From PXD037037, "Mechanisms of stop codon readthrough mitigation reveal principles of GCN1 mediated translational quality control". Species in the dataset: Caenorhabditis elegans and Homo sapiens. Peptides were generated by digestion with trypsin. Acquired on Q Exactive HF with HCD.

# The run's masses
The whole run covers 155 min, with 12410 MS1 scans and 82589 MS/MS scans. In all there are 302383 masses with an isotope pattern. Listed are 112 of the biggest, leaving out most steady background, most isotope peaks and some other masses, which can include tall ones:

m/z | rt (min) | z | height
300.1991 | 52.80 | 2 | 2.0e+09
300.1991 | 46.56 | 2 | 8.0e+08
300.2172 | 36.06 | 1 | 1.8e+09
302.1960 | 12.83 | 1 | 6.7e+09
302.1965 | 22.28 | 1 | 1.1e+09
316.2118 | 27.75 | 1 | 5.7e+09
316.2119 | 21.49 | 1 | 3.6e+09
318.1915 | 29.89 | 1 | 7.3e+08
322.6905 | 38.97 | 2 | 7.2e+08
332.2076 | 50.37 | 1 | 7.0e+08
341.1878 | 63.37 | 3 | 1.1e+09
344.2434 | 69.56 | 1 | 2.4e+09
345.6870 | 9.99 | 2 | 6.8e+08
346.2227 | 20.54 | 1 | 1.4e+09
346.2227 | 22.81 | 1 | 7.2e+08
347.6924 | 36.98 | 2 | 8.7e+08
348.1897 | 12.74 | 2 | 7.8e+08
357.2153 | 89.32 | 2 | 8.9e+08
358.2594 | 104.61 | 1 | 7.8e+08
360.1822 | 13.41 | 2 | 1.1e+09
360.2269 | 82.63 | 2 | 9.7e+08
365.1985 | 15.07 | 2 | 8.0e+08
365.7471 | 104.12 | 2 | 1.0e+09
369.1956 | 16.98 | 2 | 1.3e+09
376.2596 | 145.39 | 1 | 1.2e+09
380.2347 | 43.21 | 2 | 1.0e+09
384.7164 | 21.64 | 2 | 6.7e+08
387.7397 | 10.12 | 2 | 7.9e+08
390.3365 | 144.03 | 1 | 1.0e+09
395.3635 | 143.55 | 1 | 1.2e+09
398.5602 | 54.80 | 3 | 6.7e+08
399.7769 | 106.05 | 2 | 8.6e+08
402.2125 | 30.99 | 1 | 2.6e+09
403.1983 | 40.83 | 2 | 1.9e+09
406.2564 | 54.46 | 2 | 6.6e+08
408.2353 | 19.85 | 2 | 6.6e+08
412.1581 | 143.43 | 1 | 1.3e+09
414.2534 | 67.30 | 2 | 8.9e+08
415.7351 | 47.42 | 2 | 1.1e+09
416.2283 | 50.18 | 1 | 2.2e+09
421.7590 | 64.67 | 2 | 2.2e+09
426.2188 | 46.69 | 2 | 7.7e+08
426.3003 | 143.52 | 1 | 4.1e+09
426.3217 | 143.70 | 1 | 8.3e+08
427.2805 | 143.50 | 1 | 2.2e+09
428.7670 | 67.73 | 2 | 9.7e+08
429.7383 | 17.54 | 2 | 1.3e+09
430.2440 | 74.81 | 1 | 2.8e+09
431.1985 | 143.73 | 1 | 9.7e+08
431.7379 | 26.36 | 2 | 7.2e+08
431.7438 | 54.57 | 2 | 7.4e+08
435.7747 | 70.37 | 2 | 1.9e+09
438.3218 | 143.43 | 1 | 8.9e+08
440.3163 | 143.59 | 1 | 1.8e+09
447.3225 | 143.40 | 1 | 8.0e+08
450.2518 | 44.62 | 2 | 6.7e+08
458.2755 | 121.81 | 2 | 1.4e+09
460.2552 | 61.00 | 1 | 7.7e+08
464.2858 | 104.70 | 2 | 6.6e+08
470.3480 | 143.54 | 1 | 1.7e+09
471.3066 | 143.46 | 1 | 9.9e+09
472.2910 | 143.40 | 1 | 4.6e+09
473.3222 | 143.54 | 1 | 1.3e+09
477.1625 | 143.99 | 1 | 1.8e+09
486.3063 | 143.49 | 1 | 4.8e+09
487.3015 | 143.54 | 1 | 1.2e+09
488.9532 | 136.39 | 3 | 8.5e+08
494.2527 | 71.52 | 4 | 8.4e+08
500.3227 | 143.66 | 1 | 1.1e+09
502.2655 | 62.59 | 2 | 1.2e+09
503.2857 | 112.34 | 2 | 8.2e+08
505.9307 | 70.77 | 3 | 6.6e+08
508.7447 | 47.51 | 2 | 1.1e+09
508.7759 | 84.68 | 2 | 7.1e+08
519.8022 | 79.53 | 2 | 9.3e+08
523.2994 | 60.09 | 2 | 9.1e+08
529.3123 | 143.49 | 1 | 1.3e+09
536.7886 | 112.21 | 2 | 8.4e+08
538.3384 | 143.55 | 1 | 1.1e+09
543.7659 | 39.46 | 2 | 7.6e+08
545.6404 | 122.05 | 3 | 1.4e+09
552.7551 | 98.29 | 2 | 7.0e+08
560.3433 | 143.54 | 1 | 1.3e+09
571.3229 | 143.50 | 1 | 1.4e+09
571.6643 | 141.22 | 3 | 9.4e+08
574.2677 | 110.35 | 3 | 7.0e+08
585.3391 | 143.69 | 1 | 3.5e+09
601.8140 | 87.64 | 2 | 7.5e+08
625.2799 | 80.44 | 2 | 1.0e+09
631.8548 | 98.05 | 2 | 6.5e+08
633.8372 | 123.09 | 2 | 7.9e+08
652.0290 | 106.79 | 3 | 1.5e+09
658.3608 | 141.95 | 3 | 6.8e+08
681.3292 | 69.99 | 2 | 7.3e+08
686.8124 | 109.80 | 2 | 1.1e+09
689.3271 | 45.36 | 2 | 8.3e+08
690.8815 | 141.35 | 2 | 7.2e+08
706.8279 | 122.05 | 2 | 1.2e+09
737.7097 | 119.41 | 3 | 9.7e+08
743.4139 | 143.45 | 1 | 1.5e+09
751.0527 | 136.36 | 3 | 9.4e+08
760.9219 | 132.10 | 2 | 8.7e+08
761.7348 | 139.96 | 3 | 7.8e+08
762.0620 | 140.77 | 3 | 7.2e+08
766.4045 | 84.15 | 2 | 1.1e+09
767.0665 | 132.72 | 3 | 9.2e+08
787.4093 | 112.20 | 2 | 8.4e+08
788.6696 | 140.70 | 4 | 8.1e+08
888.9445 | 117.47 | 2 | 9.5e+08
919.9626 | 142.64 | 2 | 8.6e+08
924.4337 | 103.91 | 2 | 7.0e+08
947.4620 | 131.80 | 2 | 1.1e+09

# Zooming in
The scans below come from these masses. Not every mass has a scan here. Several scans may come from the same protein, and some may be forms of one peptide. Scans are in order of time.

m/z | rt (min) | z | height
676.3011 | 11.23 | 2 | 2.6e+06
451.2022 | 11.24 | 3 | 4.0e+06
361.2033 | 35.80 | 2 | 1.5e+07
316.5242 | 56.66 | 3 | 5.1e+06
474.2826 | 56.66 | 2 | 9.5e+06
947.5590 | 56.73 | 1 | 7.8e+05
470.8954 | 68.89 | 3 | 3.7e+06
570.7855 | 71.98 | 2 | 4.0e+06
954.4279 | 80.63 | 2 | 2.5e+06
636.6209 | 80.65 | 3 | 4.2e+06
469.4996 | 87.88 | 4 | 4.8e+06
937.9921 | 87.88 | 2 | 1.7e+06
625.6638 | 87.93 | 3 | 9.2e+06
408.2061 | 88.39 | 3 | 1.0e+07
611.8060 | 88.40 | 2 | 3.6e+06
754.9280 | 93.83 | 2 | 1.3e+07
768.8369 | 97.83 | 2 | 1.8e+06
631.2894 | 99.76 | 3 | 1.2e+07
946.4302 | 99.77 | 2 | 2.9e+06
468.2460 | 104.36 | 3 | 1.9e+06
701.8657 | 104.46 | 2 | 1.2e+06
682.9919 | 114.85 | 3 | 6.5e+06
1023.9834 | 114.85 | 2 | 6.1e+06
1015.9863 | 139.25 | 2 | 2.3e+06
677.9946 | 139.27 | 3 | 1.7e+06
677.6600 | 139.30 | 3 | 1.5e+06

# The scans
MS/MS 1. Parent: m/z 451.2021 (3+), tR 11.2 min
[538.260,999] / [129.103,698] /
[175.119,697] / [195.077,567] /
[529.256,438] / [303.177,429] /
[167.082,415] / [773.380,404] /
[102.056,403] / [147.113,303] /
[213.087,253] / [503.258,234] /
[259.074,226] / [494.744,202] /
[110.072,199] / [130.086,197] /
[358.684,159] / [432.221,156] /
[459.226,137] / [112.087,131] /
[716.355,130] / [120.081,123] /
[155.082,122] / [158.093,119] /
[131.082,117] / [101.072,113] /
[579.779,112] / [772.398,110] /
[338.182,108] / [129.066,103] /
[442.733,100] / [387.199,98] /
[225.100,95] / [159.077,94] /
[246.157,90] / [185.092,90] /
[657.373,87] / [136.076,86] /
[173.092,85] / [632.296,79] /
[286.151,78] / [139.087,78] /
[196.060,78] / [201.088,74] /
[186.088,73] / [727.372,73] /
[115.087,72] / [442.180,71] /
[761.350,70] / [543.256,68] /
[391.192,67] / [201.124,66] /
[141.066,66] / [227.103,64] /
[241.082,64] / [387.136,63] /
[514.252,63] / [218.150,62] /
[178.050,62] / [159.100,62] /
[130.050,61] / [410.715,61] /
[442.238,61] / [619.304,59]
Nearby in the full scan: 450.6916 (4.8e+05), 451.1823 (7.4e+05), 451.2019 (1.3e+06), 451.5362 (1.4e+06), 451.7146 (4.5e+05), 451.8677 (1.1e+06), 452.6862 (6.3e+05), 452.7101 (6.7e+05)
Top hit: EM[Oxidation]SAREEAEQR
Estimated confidence: secure, 99%
Runners-up: none found
Assignments:
ion	m/z
imm(Q)	101.072
a1	102.056
imm(R-NH3)	112.087
y1-NH3	158.093
y1	175.119
b2-CH4SO	213.087
b2-H2O	259.074
y2-NH3	286.151
y2	303.177
y3	432.221
y7++	459.226
y8++	494.744
y4	503.258
y9-H2O++	529.256
y9++	538.260
y5	632.296
y6	761.350
Probably mixed in: KGPEVTDR [z=2] - y3 391.192, y5 619.304, y6 716.355, y7 773.380

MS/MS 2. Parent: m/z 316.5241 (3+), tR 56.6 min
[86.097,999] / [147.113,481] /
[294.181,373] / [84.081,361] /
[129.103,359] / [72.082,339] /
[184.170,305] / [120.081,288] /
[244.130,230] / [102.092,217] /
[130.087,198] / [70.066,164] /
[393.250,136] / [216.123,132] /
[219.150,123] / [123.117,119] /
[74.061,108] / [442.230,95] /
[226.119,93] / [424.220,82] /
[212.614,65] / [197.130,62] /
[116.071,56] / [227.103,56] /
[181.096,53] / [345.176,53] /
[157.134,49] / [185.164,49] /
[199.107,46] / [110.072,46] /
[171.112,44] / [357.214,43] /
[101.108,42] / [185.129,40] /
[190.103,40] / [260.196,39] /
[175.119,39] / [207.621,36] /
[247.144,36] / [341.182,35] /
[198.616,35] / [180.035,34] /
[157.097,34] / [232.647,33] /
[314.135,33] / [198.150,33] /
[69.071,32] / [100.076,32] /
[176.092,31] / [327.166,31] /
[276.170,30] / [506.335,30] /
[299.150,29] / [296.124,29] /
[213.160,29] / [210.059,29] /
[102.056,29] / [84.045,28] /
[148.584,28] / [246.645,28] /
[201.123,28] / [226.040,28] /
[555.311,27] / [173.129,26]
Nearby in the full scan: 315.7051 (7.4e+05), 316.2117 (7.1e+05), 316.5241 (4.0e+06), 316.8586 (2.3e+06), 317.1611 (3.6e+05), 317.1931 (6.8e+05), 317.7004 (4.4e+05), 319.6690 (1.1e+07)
Top hit: KDPTLVFK
Estimated confidence: secure, 99%
Runners-up: none found
Assignments:
ion	m/z
imm(P)	70.066
imm(V)	72.082
y1++	74.061
imm(K-NH3)	84.081
imm(L/I)	86.097
a1	101.108
imm(F)	120.081
y1-H2O	129.103
y1-NH3	130.087
y1	147.113
internal-PT-CO	171.112
internal-PT-H2O	181.096
internal-LV-CO	185.164
y3++	197.130
internal-PT	199.107
b4-H2O++	212.614
internal-LV	213.160
internal-VF-CO	219.150
b2-H2O	226.119
b2-NH3	227.103
b2	244.130
internal-VF	247.144
y2-H2O	276.170
y2	294.181
internal-DPT-H2O	296.124
internal-DPT	314.135
b3	341.182
y3	393.250
b4-H2O	424.220
b4	442.230
y4	506.335
b5	555.311

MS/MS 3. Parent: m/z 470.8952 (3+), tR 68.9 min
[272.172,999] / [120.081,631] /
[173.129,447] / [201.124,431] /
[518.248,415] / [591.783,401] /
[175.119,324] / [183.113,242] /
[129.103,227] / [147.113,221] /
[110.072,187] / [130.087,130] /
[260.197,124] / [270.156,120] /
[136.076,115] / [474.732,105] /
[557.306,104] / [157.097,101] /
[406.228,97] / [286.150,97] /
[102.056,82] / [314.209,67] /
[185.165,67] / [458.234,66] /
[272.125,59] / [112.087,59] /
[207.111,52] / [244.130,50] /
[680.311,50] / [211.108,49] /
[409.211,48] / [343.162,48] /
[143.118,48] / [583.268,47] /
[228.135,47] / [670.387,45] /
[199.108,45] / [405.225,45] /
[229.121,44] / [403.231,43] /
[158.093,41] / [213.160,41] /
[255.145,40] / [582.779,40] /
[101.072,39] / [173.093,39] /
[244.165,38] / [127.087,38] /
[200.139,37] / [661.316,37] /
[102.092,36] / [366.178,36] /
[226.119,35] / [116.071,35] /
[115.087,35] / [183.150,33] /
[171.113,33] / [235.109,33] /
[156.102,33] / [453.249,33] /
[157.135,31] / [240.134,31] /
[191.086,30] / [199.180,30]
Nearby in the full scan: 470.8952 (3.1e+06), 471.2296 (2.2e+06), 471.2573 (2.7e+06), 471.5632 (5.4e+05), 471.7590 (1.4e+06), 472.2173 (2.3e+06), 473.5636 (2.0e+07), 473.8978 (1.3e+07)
Top hit: EVFSMREEVER
Estimated confidence: secure, 99%
Runners-up: none found
Assignments:
ion	m/z
a1	102.056
imm(R-NH3)	112.087
imm(F)	120.081
y1-NH3	158.093
y1	175.119
a2	201.124
b2-H2O	211.108
b2	229.121
y2-H2O	286.150
y3	403.231
y6++	409.211
y7++	474.732
y8++	518.248
y9-H2O++	582.779
y9-NH3++	583.268
y9++	591.783
y5	661.316

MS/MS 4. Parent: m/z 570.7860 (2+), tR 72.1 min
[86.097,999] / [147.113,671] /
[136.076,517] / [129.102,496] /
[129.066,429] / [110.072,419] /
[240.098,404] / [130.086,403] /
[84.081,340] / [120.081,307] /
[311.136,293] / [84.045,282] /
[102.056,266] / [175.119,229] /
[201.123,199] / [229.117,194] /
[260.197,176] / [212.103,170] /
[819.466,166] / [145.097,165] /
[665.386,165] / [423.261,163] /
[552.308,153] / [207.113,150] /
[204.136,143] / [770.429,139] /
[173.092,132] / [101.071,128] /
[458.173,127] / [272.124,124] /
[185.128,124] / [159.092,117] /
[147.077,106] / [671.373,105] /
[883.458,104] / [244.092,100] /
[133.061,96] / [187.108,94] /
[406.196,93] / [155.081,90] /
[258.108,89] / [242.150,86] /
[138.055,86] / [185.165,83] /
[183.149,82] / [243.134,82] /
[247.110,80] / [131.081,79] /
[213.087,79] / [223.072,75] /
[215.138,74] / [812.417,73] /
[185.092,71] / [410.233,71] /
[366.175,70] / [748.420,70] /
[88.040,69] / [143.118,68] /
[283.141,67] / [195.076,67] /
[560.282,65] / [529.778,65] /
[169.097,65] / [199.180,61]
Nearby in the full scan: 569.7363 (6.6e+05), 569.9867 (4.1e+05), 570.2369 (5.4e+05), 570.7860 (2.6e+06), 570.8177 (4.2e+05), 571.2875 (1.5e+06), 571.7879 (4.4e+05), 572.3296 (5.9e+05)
Top hit: EQAM[Oxidation]LEYLK
Estimated confidence: secure, 99%
Runners-up: none found
Assignments:
ion	m/z
imm(E-H2O)	84.045
imm(K-NH3)	84.081
imm(L/I)	86.097
imm(Q)	101.071
a1	102.056
y1-H2O	129.102
y1-NH3	130.086
imm(Y)	136.076
y1	147.113
internal-LE-CO	215.138
b2-H2O	240.098
internal-LE	243.134
b2	258.108
y2	260.197
b3-H2O	311.136
internal-LEY	406.196
y3	423.261
b4-H2O	458.173
y4	552.308
y5	665.386
y6-CH4SO	748.420
y6	812.417
y7-CH4SO	819.466
y7	883.458

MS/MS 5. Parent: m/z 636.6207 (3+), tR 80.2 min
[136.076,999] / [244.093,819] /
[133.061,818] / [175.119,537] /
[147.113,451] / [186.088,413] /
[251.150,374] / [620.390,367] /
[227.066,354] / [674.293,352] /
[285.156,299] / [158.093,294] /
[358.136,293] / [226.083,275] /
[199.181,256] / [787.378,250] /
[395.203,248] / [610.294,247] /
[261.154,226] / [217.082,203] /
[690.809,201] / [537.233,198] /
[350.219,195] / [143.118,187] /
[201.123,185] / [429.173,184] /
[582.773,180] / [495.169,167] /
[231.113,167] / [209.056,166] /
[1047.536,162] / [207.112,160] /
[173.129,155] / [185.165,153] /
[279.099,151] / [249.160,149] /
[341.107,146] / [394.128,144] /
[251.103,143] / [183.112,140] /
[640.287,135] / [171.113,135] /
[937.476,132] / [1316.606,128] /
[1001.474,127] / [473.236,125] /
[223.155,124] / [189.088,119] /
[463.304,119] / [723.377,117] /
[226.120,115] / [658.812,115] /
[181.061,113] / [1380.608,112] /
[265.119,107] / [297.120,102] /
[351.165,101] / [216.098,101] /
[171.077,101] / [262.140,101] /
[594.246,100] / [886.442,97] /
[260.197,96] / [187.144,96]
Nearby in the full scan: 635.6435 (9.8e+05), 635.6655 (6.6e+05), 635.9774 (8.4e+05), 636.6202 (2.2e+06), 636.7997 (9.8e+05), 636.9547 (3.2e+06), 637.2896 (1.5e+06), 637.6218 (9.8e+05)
Top hit: DQNAVTDYDVLHM[Oxidation]ENK
Estimated confidence: secure, 99%
Runners-up: none found
Assignments:
ion	m/z
imm(Y)	136.076
y1	147.113
a2	216.098
b2-H2O	226.083
b2-NH3	227.066
b2	244.093
y2	261.154
internal-NAV	285.156
b3-NH3	341.107
internal-VLH	350.219
b3	358.136
internal-DYD	394.128
b4	429.173
y4-CH4SO	473.236
internal-TDYD	495.169
y4	537.233
y9++	582.773
y5-CH4SO	610.294
y10++	640.287
y11-CH4SO++	658.812
y5	674.293
y11++	690.809
y6-CH4SO	723.377
y6	787.378
y7	886.442
y8-CH4SO	937.476
y8	1001.474
y11-CH4SO	1316.606
y11	1380.608

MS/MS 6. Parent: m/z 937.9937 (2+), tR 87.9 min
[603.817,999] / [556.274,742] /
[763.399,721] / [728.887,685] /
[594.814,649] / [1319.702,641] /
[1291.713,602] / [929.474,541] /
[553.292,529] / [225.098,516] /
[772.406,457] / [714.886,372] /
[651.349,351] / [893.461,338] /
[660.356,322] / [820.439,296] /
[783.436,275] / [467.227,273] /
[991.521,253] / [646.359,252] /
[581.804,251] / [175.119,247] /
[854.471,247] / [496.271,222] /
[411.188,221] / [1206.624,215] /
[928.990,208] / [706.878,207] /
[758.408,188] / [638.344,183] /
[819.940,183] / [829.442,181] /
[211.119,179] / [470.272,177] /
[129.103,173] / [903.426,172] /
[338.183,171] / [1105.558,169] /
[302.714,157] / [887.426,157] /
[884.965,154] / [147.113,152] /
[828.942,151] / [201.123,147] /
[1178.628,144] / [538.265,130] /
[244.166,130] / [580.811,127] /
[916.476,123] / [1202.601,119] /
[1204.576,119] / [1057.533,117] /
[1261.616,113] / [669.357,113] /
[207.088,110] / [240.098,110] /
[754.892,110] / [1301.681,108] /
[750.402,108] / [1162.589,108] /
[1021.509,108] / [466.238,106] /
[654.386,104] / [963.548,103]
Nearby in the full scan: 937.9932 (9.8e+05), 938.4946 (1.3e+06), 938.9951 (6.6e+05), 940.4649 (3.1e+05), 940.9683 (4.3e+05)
Top hit: ARLELAEAHNTIHSLEA
Estimated confidence: secure, 99%
Runners-up: none found
Assignments:
ion	m/z
internal-SL	201.123
internal-HS-H2O	207.088
b2-NH3	211.119
internal-HS	225.098
internal-IHS	338.183
internal-HNTI	466.238
internal-HSLE	467.227
b4	470.272
b9++	496.271
y5-H2O	538.265
b10++	553.292
y5	556.274
b11-H2O++	594.814
b11++	603.817
y6-H2O	651.349
b6	654.386
b12++	660.356
y6	669.357
b13++	728.887
b14-H2O++	763.399
b14++	772.406
b7	783.436
b15-H2O++	819.940
b15-NH3++	820.439
b15++	828.942
b15++ M+1	829.442
b8	854.471
b16-NH3++	884.965
b16++	893.461
prec-H2O++	928.990
prec-NH3++	929.474
b9	991.521
y9	1021.509
b10	1105.558
a11	1178.628
y11-NH3	1204.576
b11	1206.624
a12	1291.713
b12-H2O	1301.681
b12	1319.702

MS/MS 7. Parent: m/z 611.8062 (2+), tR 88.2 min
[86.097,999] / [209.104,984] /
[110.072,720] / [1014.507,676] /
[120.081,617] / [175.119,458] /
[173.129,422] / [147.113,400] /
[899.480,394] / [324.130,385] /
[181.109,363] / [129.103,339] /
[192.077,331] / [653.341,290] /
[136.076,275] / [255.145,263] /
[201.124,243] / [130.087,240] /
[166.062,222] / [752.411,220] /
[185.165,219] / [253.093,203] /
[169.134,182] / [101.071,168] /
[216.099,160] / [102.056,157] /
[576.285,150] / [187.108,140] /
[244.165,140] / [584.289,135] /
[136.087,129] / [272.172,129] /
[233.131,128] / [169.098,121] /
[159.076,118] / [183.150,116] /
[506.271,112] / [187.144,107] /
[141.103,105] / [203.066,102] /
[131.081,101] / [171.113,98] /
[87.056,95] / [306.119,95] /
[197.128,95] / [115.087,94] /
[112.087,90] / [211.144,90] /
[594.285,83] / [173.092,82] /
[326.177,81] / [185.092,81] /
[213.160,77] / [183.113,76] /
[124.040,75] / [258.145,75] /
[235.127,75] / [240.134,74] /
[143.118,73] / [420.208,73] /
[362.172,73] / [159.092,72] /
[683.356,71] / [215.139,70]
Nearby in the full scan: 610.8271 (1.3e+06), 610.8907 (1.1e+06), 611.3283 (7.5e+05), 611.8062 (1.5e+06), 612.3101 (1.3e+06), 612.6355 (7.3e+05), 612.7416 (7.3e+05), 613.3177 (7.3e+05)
Top hit: AHDFVFYAPR
Estimated confidence: secure, 99%
Runners-up: none found
Assignments:
ion	m/z
imm(H)	110.072
imm(R-NH3)	112.087
imm(F)	120.081
imm(Y)	136.076
internal-AP-CO	141.103
internal-AP	169.098
y1	175.119
a2	181.109
b2	209.104
internal-HD	253.093
y2-NH3	255.145
y2	272.172
b3-H2O	306.119
b3	324.130
internal-DFV	362.172
y4	506.271
y9++	576.285
y5	653.341
y6	752.411
y7	899.480
y8	1014.507

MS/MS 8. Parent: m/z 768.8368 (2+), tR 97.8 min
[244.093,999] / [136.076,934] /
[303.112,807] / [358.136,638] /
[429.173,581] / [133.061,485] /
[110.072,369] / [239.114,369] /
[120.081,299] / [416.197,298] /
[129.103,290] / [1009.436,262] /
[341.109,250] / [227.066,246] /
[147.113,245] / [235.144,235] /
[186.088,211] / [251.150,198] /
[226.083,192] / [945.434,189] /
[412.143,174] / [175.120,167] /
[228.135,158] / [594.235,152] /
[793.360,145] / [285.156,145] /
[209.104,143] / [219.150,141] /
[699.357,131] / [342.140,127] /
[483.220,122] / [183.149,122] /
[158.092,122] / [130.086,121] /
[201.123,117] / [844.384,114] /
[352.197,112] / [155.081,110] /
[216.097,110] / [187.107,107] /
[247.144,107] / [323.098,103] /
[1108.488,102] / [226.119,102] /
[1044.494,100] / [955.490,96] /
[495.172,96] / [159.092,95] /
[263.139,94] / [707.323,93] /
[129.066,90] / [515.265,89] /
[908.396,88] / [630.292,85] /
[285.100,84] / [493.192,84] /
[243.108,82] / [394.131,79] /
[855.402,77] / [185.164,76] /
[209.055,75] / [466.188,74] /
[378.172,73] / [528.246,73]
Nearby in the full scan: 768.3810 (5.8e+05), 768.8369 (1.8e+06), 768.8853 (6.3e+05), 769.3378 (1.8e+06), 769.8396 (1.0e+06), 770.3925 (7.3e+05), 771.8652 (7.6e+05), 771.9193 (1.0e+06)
Compared with scan 5, the neutral mass is about 371.18 Da lighter. Recurring here: scan 5's b2, b3 and b4. Moved by the same mass: that scan's y5 to 303.112 (y2 here), y6 to 416.197 (y3 here), y7 to 515.265 (y4 here), y8 to 630.292 (y5 here), y11 to 1009.436 (y8 here).
Top hit: DQNAVTDYDVLHM[Oxidation]
Estimated confidence: favoured, 75%
Runners-up: DQNAVTDYDVLH[Oxidation]M [outside chance, 25%]
Localization is not certain.
Assignments (top candidate):
ion	m/z
imm(H)	110.072
imm(Y)	136.076
internal-NA-CO	158.092
internal-NA	186.088
internal-VT	201.123
a2	216.097
b2-H2O	226.083
b2-NH3	227.066
y2-CH4SO	239.114
internal-QN	243.108
b2	244.093
internal-LH	251.150
y2-H2O	285.100
internal-NAV	285.156
y2	303.112
b3-NH3	341.109
y3-CH4SO	352.197
b3	358.136
b4-NH3	412.143
y3	416.197
b4	429.173
internal-DYDV	493.192
internal-TDYD	495.172
y4	515.265
b5	528.246
y5	630.292
y6	793.360
y7-CH4SO	844.384
y8-CH4SO	945.434
y8	1009.436
y9-CH4SO	1044.494

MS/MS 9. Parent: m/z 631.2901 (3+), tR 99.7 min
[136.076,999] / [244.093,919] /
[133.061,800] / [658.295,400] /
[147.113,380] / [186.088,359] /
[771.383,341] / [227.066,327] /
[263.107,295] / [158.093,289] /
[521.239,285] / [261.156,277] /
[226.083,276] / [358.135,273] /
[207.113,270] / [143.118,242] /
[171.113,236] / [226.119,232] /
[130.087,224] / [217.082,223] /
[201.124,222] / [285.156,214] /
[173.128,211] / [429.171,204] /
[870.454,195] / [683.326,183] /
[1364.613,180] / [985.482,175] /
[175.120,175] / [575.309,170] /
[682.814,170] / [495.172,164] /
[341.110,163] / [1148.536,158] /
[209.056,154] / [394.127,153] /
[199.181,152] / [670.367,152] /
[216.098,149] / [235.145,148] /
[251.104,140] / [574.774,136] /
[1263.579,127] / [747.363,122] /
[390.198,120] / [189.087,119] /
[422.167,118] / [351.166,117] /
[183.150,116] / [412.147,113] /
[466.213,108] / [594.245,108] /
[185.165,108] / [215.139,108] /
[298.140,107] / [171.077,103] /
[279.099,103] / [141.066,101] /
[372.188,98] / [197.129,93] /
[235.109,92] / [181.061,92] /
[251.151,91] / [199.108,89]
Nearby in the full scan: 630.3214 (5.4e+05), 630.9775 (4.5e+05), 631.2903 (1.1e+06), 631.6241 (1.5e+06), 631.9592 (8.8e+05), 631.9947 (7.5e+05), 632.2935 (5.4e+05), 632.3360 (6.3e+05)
Compared with scan 5, this peptide measures about 15.99 Da lighter. The peaks in common include scan 5's b2, b3, b4, y1 and y2. Moved by the same mass: that scan's y4 to 521.239, y5 to 658.295, y6 to 771.383, y7 to 870.454, y8 to 985.482.
Top hit: DQNAVTDYDVLHMENK
Estimated confidence: secure, 99%
Runners-up: none found
Assignments:
ion	m/z
y1-NH3	130.087
imm(Y)	136.076
internal-AV-CO	143.118
y1	147.113
internal-NA-CO	158.093
internal-AV	171.113
internal-VT-CO	173.128
internal-NA	186.088
internal-TD-CO	189.087
internal-VT	201.124
a2	216.098
internal-TD	217.082
b2-H2O	226.083
b2-NH3	227.066
b2	244.093
internal-DY-CO	251.104
internal-LH	251.151
y2	261.156
internal-DY	279.099
internal-NAV	285.156
b3-NH3	341.110
b3	358.135
y3-H2O	372.188
y3	390.198
internal-DYD	394.127
b4-NH3	412.147
b4	429.171
internal-TDYD	495.172
y4	521.239
y9++	574.774
y5	658.295
y11++	682.814
y6	771.383
y7	870.454
y8	985.482
y9	1148.536
y10	1263.579
y11	1364.613

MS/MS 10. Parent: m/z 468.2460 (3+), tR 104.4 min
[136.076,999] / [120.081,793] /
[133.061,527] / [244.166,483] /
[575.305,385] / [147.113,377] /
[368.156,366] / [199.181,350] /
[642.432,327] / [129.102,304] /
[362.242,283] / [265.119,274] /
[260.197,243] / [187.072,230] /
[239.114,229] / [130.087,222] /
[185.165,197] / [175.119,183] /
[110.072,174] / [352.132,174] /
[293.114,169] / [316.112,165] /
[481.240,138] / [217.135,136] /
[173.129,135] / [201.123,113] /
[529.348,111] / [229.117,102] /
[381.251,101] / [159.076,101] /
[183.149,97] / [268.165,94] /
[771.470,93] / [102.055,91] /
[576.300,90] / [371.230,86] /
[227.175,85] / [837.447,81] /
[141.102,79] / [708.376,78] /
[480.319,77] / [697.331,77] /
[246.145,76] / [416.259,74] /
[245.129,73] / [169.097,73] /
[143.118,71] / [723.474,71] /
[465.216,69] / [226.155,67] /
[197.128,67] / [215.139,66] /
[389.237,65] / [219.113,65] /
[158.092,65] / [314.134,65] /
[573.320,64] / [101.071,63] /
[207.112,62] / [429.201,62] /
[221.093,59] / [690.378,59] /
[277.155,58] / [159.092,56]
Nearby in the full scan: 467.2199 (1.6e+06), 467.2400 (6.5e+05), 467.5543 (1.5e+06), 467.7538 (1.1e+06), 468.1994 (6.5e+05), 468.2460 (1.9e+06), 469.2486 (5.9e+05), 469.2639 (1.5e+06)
Top hit: THEIFSIGEELK
Estimated confidence: secure, 99%
Runners-up: none found
Assignments:
ion	m/z
imm(E)	102.055
imm(H)	110.072
imm(F)	120.081
y1-H2O	129.102
y1-NH3	130.087
y1	147.113
b2	239.114
y2	260.197
internal-GEE	316.112
b3	368.156
y3-H2O	371.230
y3	389.237
internal-IGEE	429.201
b4	481.240
y5	575.305
b6-H2O	697.331

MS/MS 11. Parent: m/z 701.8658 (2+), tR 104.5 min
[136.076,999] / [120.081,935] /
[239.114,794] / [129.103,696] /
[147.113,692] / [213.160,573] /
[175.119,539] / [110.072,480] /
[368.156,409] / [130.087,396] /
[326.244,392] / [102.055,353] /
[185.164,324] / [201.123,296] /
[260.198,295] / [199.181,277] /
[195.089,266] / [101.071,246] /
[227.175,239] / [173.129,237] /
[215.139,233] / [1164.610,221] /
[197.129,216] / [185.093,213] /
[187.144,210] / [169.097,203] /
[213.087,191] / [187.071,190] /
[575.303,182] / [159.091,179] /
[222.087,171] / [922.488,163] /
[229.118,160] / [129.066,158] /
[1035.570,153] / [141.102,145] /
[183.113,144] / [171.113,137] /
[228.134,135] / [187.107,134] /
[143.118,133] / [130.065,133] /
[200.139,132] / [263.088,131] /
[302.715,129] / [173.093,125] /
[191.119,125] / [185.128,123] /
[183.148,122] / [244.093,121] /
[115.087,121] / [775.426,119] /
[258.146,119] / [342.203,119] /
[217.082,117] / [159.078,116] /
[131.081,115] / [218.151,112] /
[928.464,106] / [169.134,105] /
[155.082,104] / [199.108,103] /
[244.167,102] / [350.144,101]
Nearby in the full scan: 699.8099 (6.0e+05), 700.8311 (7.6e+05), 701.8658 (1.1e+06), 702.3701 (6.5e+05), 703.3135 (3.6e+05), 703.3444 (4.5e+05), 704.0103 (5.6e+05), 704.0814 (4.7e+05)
The same neutral mass as scan 10, in a different charge state and at about the same time. Shared peaks include scan 10's b2, b3, y1, y2 and y5.
Top hit: THEIFSIGEELK
Estimated confidence: secure, 99%
Runners-up: none found
Assignments:
ion	m/z
imm(E)	102.055
imm(H)	110.072
imm(F)	120.081
y1-H2O	129.103
y1-NH3	130.087
y1	147.113
b2	239.114
internal-SIG	258.146
y2	260.198
b3-H2O	350.144
b3	368.156
y5	575.303
y7	775.426
y8	922.488
y9	1035.570
y10	1164.610

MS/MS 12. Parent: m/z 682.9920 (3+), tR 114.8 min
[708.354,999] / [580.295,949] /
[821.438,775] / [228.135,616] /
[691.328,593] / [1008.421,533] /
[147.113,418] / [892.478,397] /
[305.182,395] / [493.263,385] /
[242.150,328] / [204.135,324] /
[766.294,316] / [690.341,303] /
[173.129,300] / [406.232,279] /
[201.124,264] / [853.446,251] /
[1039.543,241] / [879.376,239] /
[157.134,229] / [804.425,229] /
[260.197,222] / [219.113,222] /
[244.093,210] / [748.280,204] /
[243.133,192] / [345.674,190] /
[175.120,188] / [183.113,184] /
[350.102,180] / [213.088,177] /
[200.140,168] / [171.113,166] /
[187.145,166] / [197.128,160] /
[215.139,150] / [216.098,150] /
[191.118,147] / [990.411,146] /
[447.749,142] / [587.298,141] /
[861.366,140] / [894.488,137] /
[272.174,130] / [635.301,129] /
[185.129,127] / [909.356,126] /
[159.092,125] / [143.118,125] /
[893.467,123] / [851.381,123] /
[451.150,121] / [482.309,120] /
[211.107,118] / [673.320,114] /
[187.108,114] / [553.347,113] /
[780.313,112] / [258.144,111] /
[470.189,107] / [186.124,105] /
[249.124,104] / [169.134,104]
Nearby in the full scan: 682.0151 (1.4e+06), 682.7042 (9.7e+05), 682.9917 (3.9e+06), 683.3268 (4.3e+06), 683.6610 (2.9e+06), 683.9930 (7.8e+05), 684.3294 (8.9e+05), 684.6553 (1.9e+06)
Top hit: VTSM[Oxidation]DSELEFAIQSSTTGK
Estimated confidence: secure, 99%
Runners-up: none found
Assignments:
ion	m/z
y1	147.113
internal-AI-CO	157.134
a2	173.129
b2-H2O	183.113
internal-AI	185.129
y2-H2O	186.124
y2-NH3	187.108
internal-FA-CO	191.118
b2	201.124
y2	204.135
internal-EL-CO	215.139
internal-QS	216.098
internal-FA	219.113
internal-IQ	242.150
internal-EL	243.133
y3	305.182
y7-H2O++	345.674
internal-SM[Oxidation]D	350.102
y4	406.232
internal-TSM[Oxidation]D	451.150
y5	493.263
y6	580.295
y7-H2O	690.341
y7-NH3	691.328
y7	708.354
b7-H2O	748.280
b7	766.294
y8	821.438
a8	851.381
b8-H2O	861.366
b8	879.376
y9	892.478
b9-H2O	990.411
b9	1008.421
y10	1039.543

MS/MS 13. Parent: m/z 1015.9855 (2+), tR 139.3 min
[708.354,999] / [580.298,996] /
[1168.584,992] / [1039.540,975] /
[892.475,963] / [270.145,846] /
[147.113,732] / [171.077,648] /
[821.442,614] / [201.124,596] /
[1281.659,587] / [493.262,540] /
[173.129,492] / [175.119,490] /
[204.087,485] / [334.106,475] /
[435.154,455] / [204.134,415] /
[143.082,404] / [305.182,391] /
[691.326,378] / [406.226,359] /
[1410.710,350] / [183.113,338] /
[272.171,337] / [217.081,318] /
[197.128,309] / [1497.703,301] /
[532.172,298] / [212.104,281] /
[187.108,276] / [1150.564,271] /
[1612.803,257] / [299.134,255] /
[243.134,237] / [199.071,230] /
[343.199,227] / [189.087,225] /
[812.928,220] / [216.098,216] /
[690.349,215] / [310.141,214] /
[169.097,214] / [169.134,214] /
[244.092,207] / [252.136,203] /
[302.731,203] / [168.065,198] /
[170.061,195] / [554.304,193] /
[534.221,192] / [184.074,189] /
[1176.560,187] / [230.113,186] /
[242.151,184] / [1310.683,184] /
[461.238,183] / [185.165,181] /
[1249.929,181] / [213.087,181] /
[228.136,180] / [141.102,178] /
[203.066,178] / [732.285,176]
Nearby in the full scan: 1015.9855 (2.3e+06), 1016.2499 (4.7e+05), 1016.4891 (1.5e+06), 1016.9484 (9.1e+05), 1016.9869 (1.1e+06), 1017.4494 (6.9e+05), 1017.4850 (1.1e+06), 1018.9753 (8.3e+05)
Relative to scan 12, this peptide measures about 16.00 Da lighter. Shared peaks include scan 12's y3, y4, y5, y6, y7, y8, y9 and y10.
Top hit: VTSMDSELEFAIQSSTTGK
Estimated confidence: secure, 99%
Runners-up: none found
Assignments:
ion	m/z
y1	147.113
internal-TS-H2O	171.077
a2	173.129
b2-H2O	183.113
y2-NH3	187.108
internal-TS	189.087
internal-SE-H2O	199.071
b2	201.124
internal-DS	203.066
y2	204.134
internal-QS	216.098
internal-SE	217.081
internal-IQ	242.151
internal-EL	243.134
b3-H2O	270.145
y3	305.182
internal-SMD	334.106
y4	406.226
internal-TSMD	435.154
internal-LEFA	461.238
y5	493.262
b5	534.221
y6	580.298
y7-H2O	690.349
y7-NH3	691.326
y7	708.354
b7-H2O	732.285
y8	821.442
y9	892.475
y10	1039.540
y11-H2O	1150.564
y11	1168.584
y12	1281.659
y13	1410.710

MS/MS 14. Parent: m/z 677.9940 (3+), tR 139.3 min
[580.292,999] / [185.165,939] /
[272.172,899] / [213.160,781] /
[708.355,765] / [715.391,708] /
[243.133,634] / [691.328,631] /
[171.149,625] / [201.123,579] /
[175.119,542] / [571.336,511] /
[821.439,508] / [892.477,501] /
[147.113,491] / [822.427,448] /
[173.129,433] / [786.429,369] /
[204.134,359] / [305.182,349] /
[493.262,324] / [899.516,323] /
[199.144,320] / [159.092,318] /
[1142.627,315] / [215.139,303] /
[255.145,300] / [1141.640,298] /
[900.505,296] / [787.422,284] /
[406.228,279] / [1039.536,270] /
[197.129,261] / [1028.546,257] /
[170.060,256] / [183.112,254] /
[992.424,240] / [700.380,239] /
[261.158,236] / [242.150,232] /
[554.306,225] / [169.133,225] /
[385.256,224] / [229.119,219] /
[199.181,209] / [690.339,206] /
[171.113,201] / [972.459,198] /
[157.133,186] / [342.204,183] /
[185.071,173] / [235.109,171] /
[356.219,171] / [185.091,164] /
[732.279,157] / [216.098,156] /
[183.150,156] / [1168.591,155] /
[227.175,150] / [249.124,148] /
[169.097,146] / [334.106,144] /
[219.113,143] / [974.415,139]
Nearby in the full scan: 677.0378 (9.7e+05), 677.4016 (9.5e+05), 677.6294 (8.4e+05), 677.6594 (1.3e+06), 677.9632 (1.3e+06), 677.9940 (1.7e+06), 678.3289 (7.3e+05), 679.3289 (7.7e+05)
Top hit: VTSMDSELEFAIQSSTTGK picked at isotope +1
Estimated confidence: secure, 99%
Runners-up: none found
Assignments:
ion	m/z
y1	147.113
a2	173.129
b2-H2O	183.112
b2	201.123
y2	204.134
y3	305.182
internal-SMD	334.106
y4	406.228
y5	493.262
y6	580.292
y7-H2O	690.339
y7-NH3	691.328
y7	708.355
b7-H2O	732.279
y8	821.439
y9	892.477
b9-H2O	974.415
b9	992.424
y10	1039.536
y11	1168.591

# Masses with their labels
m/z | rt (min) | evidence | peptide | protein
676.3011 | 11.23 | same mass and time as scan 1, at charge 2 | EM[Oxidation]SAREEAEQR | erm-1
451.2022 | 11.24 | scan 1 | EM[Oxidation]SAREEAEQR | erm-1
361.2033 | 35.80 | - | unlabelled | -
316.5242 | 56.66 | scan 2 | KDPTLVFK | erm-1
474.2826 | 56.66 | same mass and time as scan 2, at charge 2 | KDPTLVFK | erm-1
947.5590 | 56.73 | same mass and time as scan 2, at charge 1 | KDPTLVFK | erm-1
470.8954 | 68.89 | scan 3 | EVFSMREEVER | erm-1
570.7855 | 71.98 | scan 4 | EQAM[Oxidation]LEYLK | erm-1
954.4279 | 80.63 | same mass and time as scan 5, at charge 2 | DQNAVTDYDVLHM[Oxidation]ENK | erm-1
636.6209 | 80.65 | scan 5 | DQNAVTDYDVLHM[Oxidation]ENK | erm-1
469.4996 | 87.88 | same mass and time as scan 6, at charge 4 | ARLELAEAHNTIHSLEA | erm-1
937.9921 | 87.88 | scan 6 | ARLELAEAHNTIHSLEA | erm-1
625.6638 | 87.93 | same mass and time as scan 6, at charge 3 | ARLELAEAHNTIHSLEA | erm-1
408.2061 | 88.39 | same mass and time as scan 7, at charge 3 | AHDFVFYAPR | erm-1
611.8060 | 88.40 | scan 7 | AHDFVFYAPR | erm-1
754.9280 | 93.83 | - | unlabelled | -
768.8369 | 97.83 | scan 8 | DQNAVTDYDVLHM[Oxidation] (site uncertain) | erm-1
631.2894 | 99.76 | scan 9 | DQNAVTDYDVLHMENK | erm-1
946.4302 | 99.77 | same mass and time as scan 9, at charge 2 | DQNAVTDYDVLHMENK | erm-1
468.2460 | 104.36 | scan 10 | THEIFSIGEELK | citk-1
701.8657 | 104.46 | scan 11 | THEIFSIGEELK | citk-1
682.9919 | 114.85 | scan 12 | VTSM[Oxidation]DSELEFAIQSSTTGK | erm-1
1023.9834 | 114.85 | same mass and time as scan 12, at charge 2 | VTSM[Oxidation]DSELEFAIQSSTTGK | erm-1
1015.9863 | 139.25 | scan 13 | VTSMDSELEFAIQSSTTGK | erm-1
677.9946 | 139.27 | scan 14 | VTSMDSELEFAIQSSTTGK picked at isotope +1 | erm-1
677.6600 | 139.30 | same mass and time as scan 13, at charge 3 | VTSMDSELEFAIQSSTTGK | erm-1

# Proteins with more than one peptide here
- Scans 1, 2, 3, 4, 5, 6, 7, 8, 9, 12, 13 and 14: 9 peptides of Moesin/ezrin/radixin homolog 1 (erm-1, G5EBK3). These scans cover residues 11-29, 74-81, 187-195, 266-275, 328-338, 356-372, 422-432 and 521-536 of its 564 residues.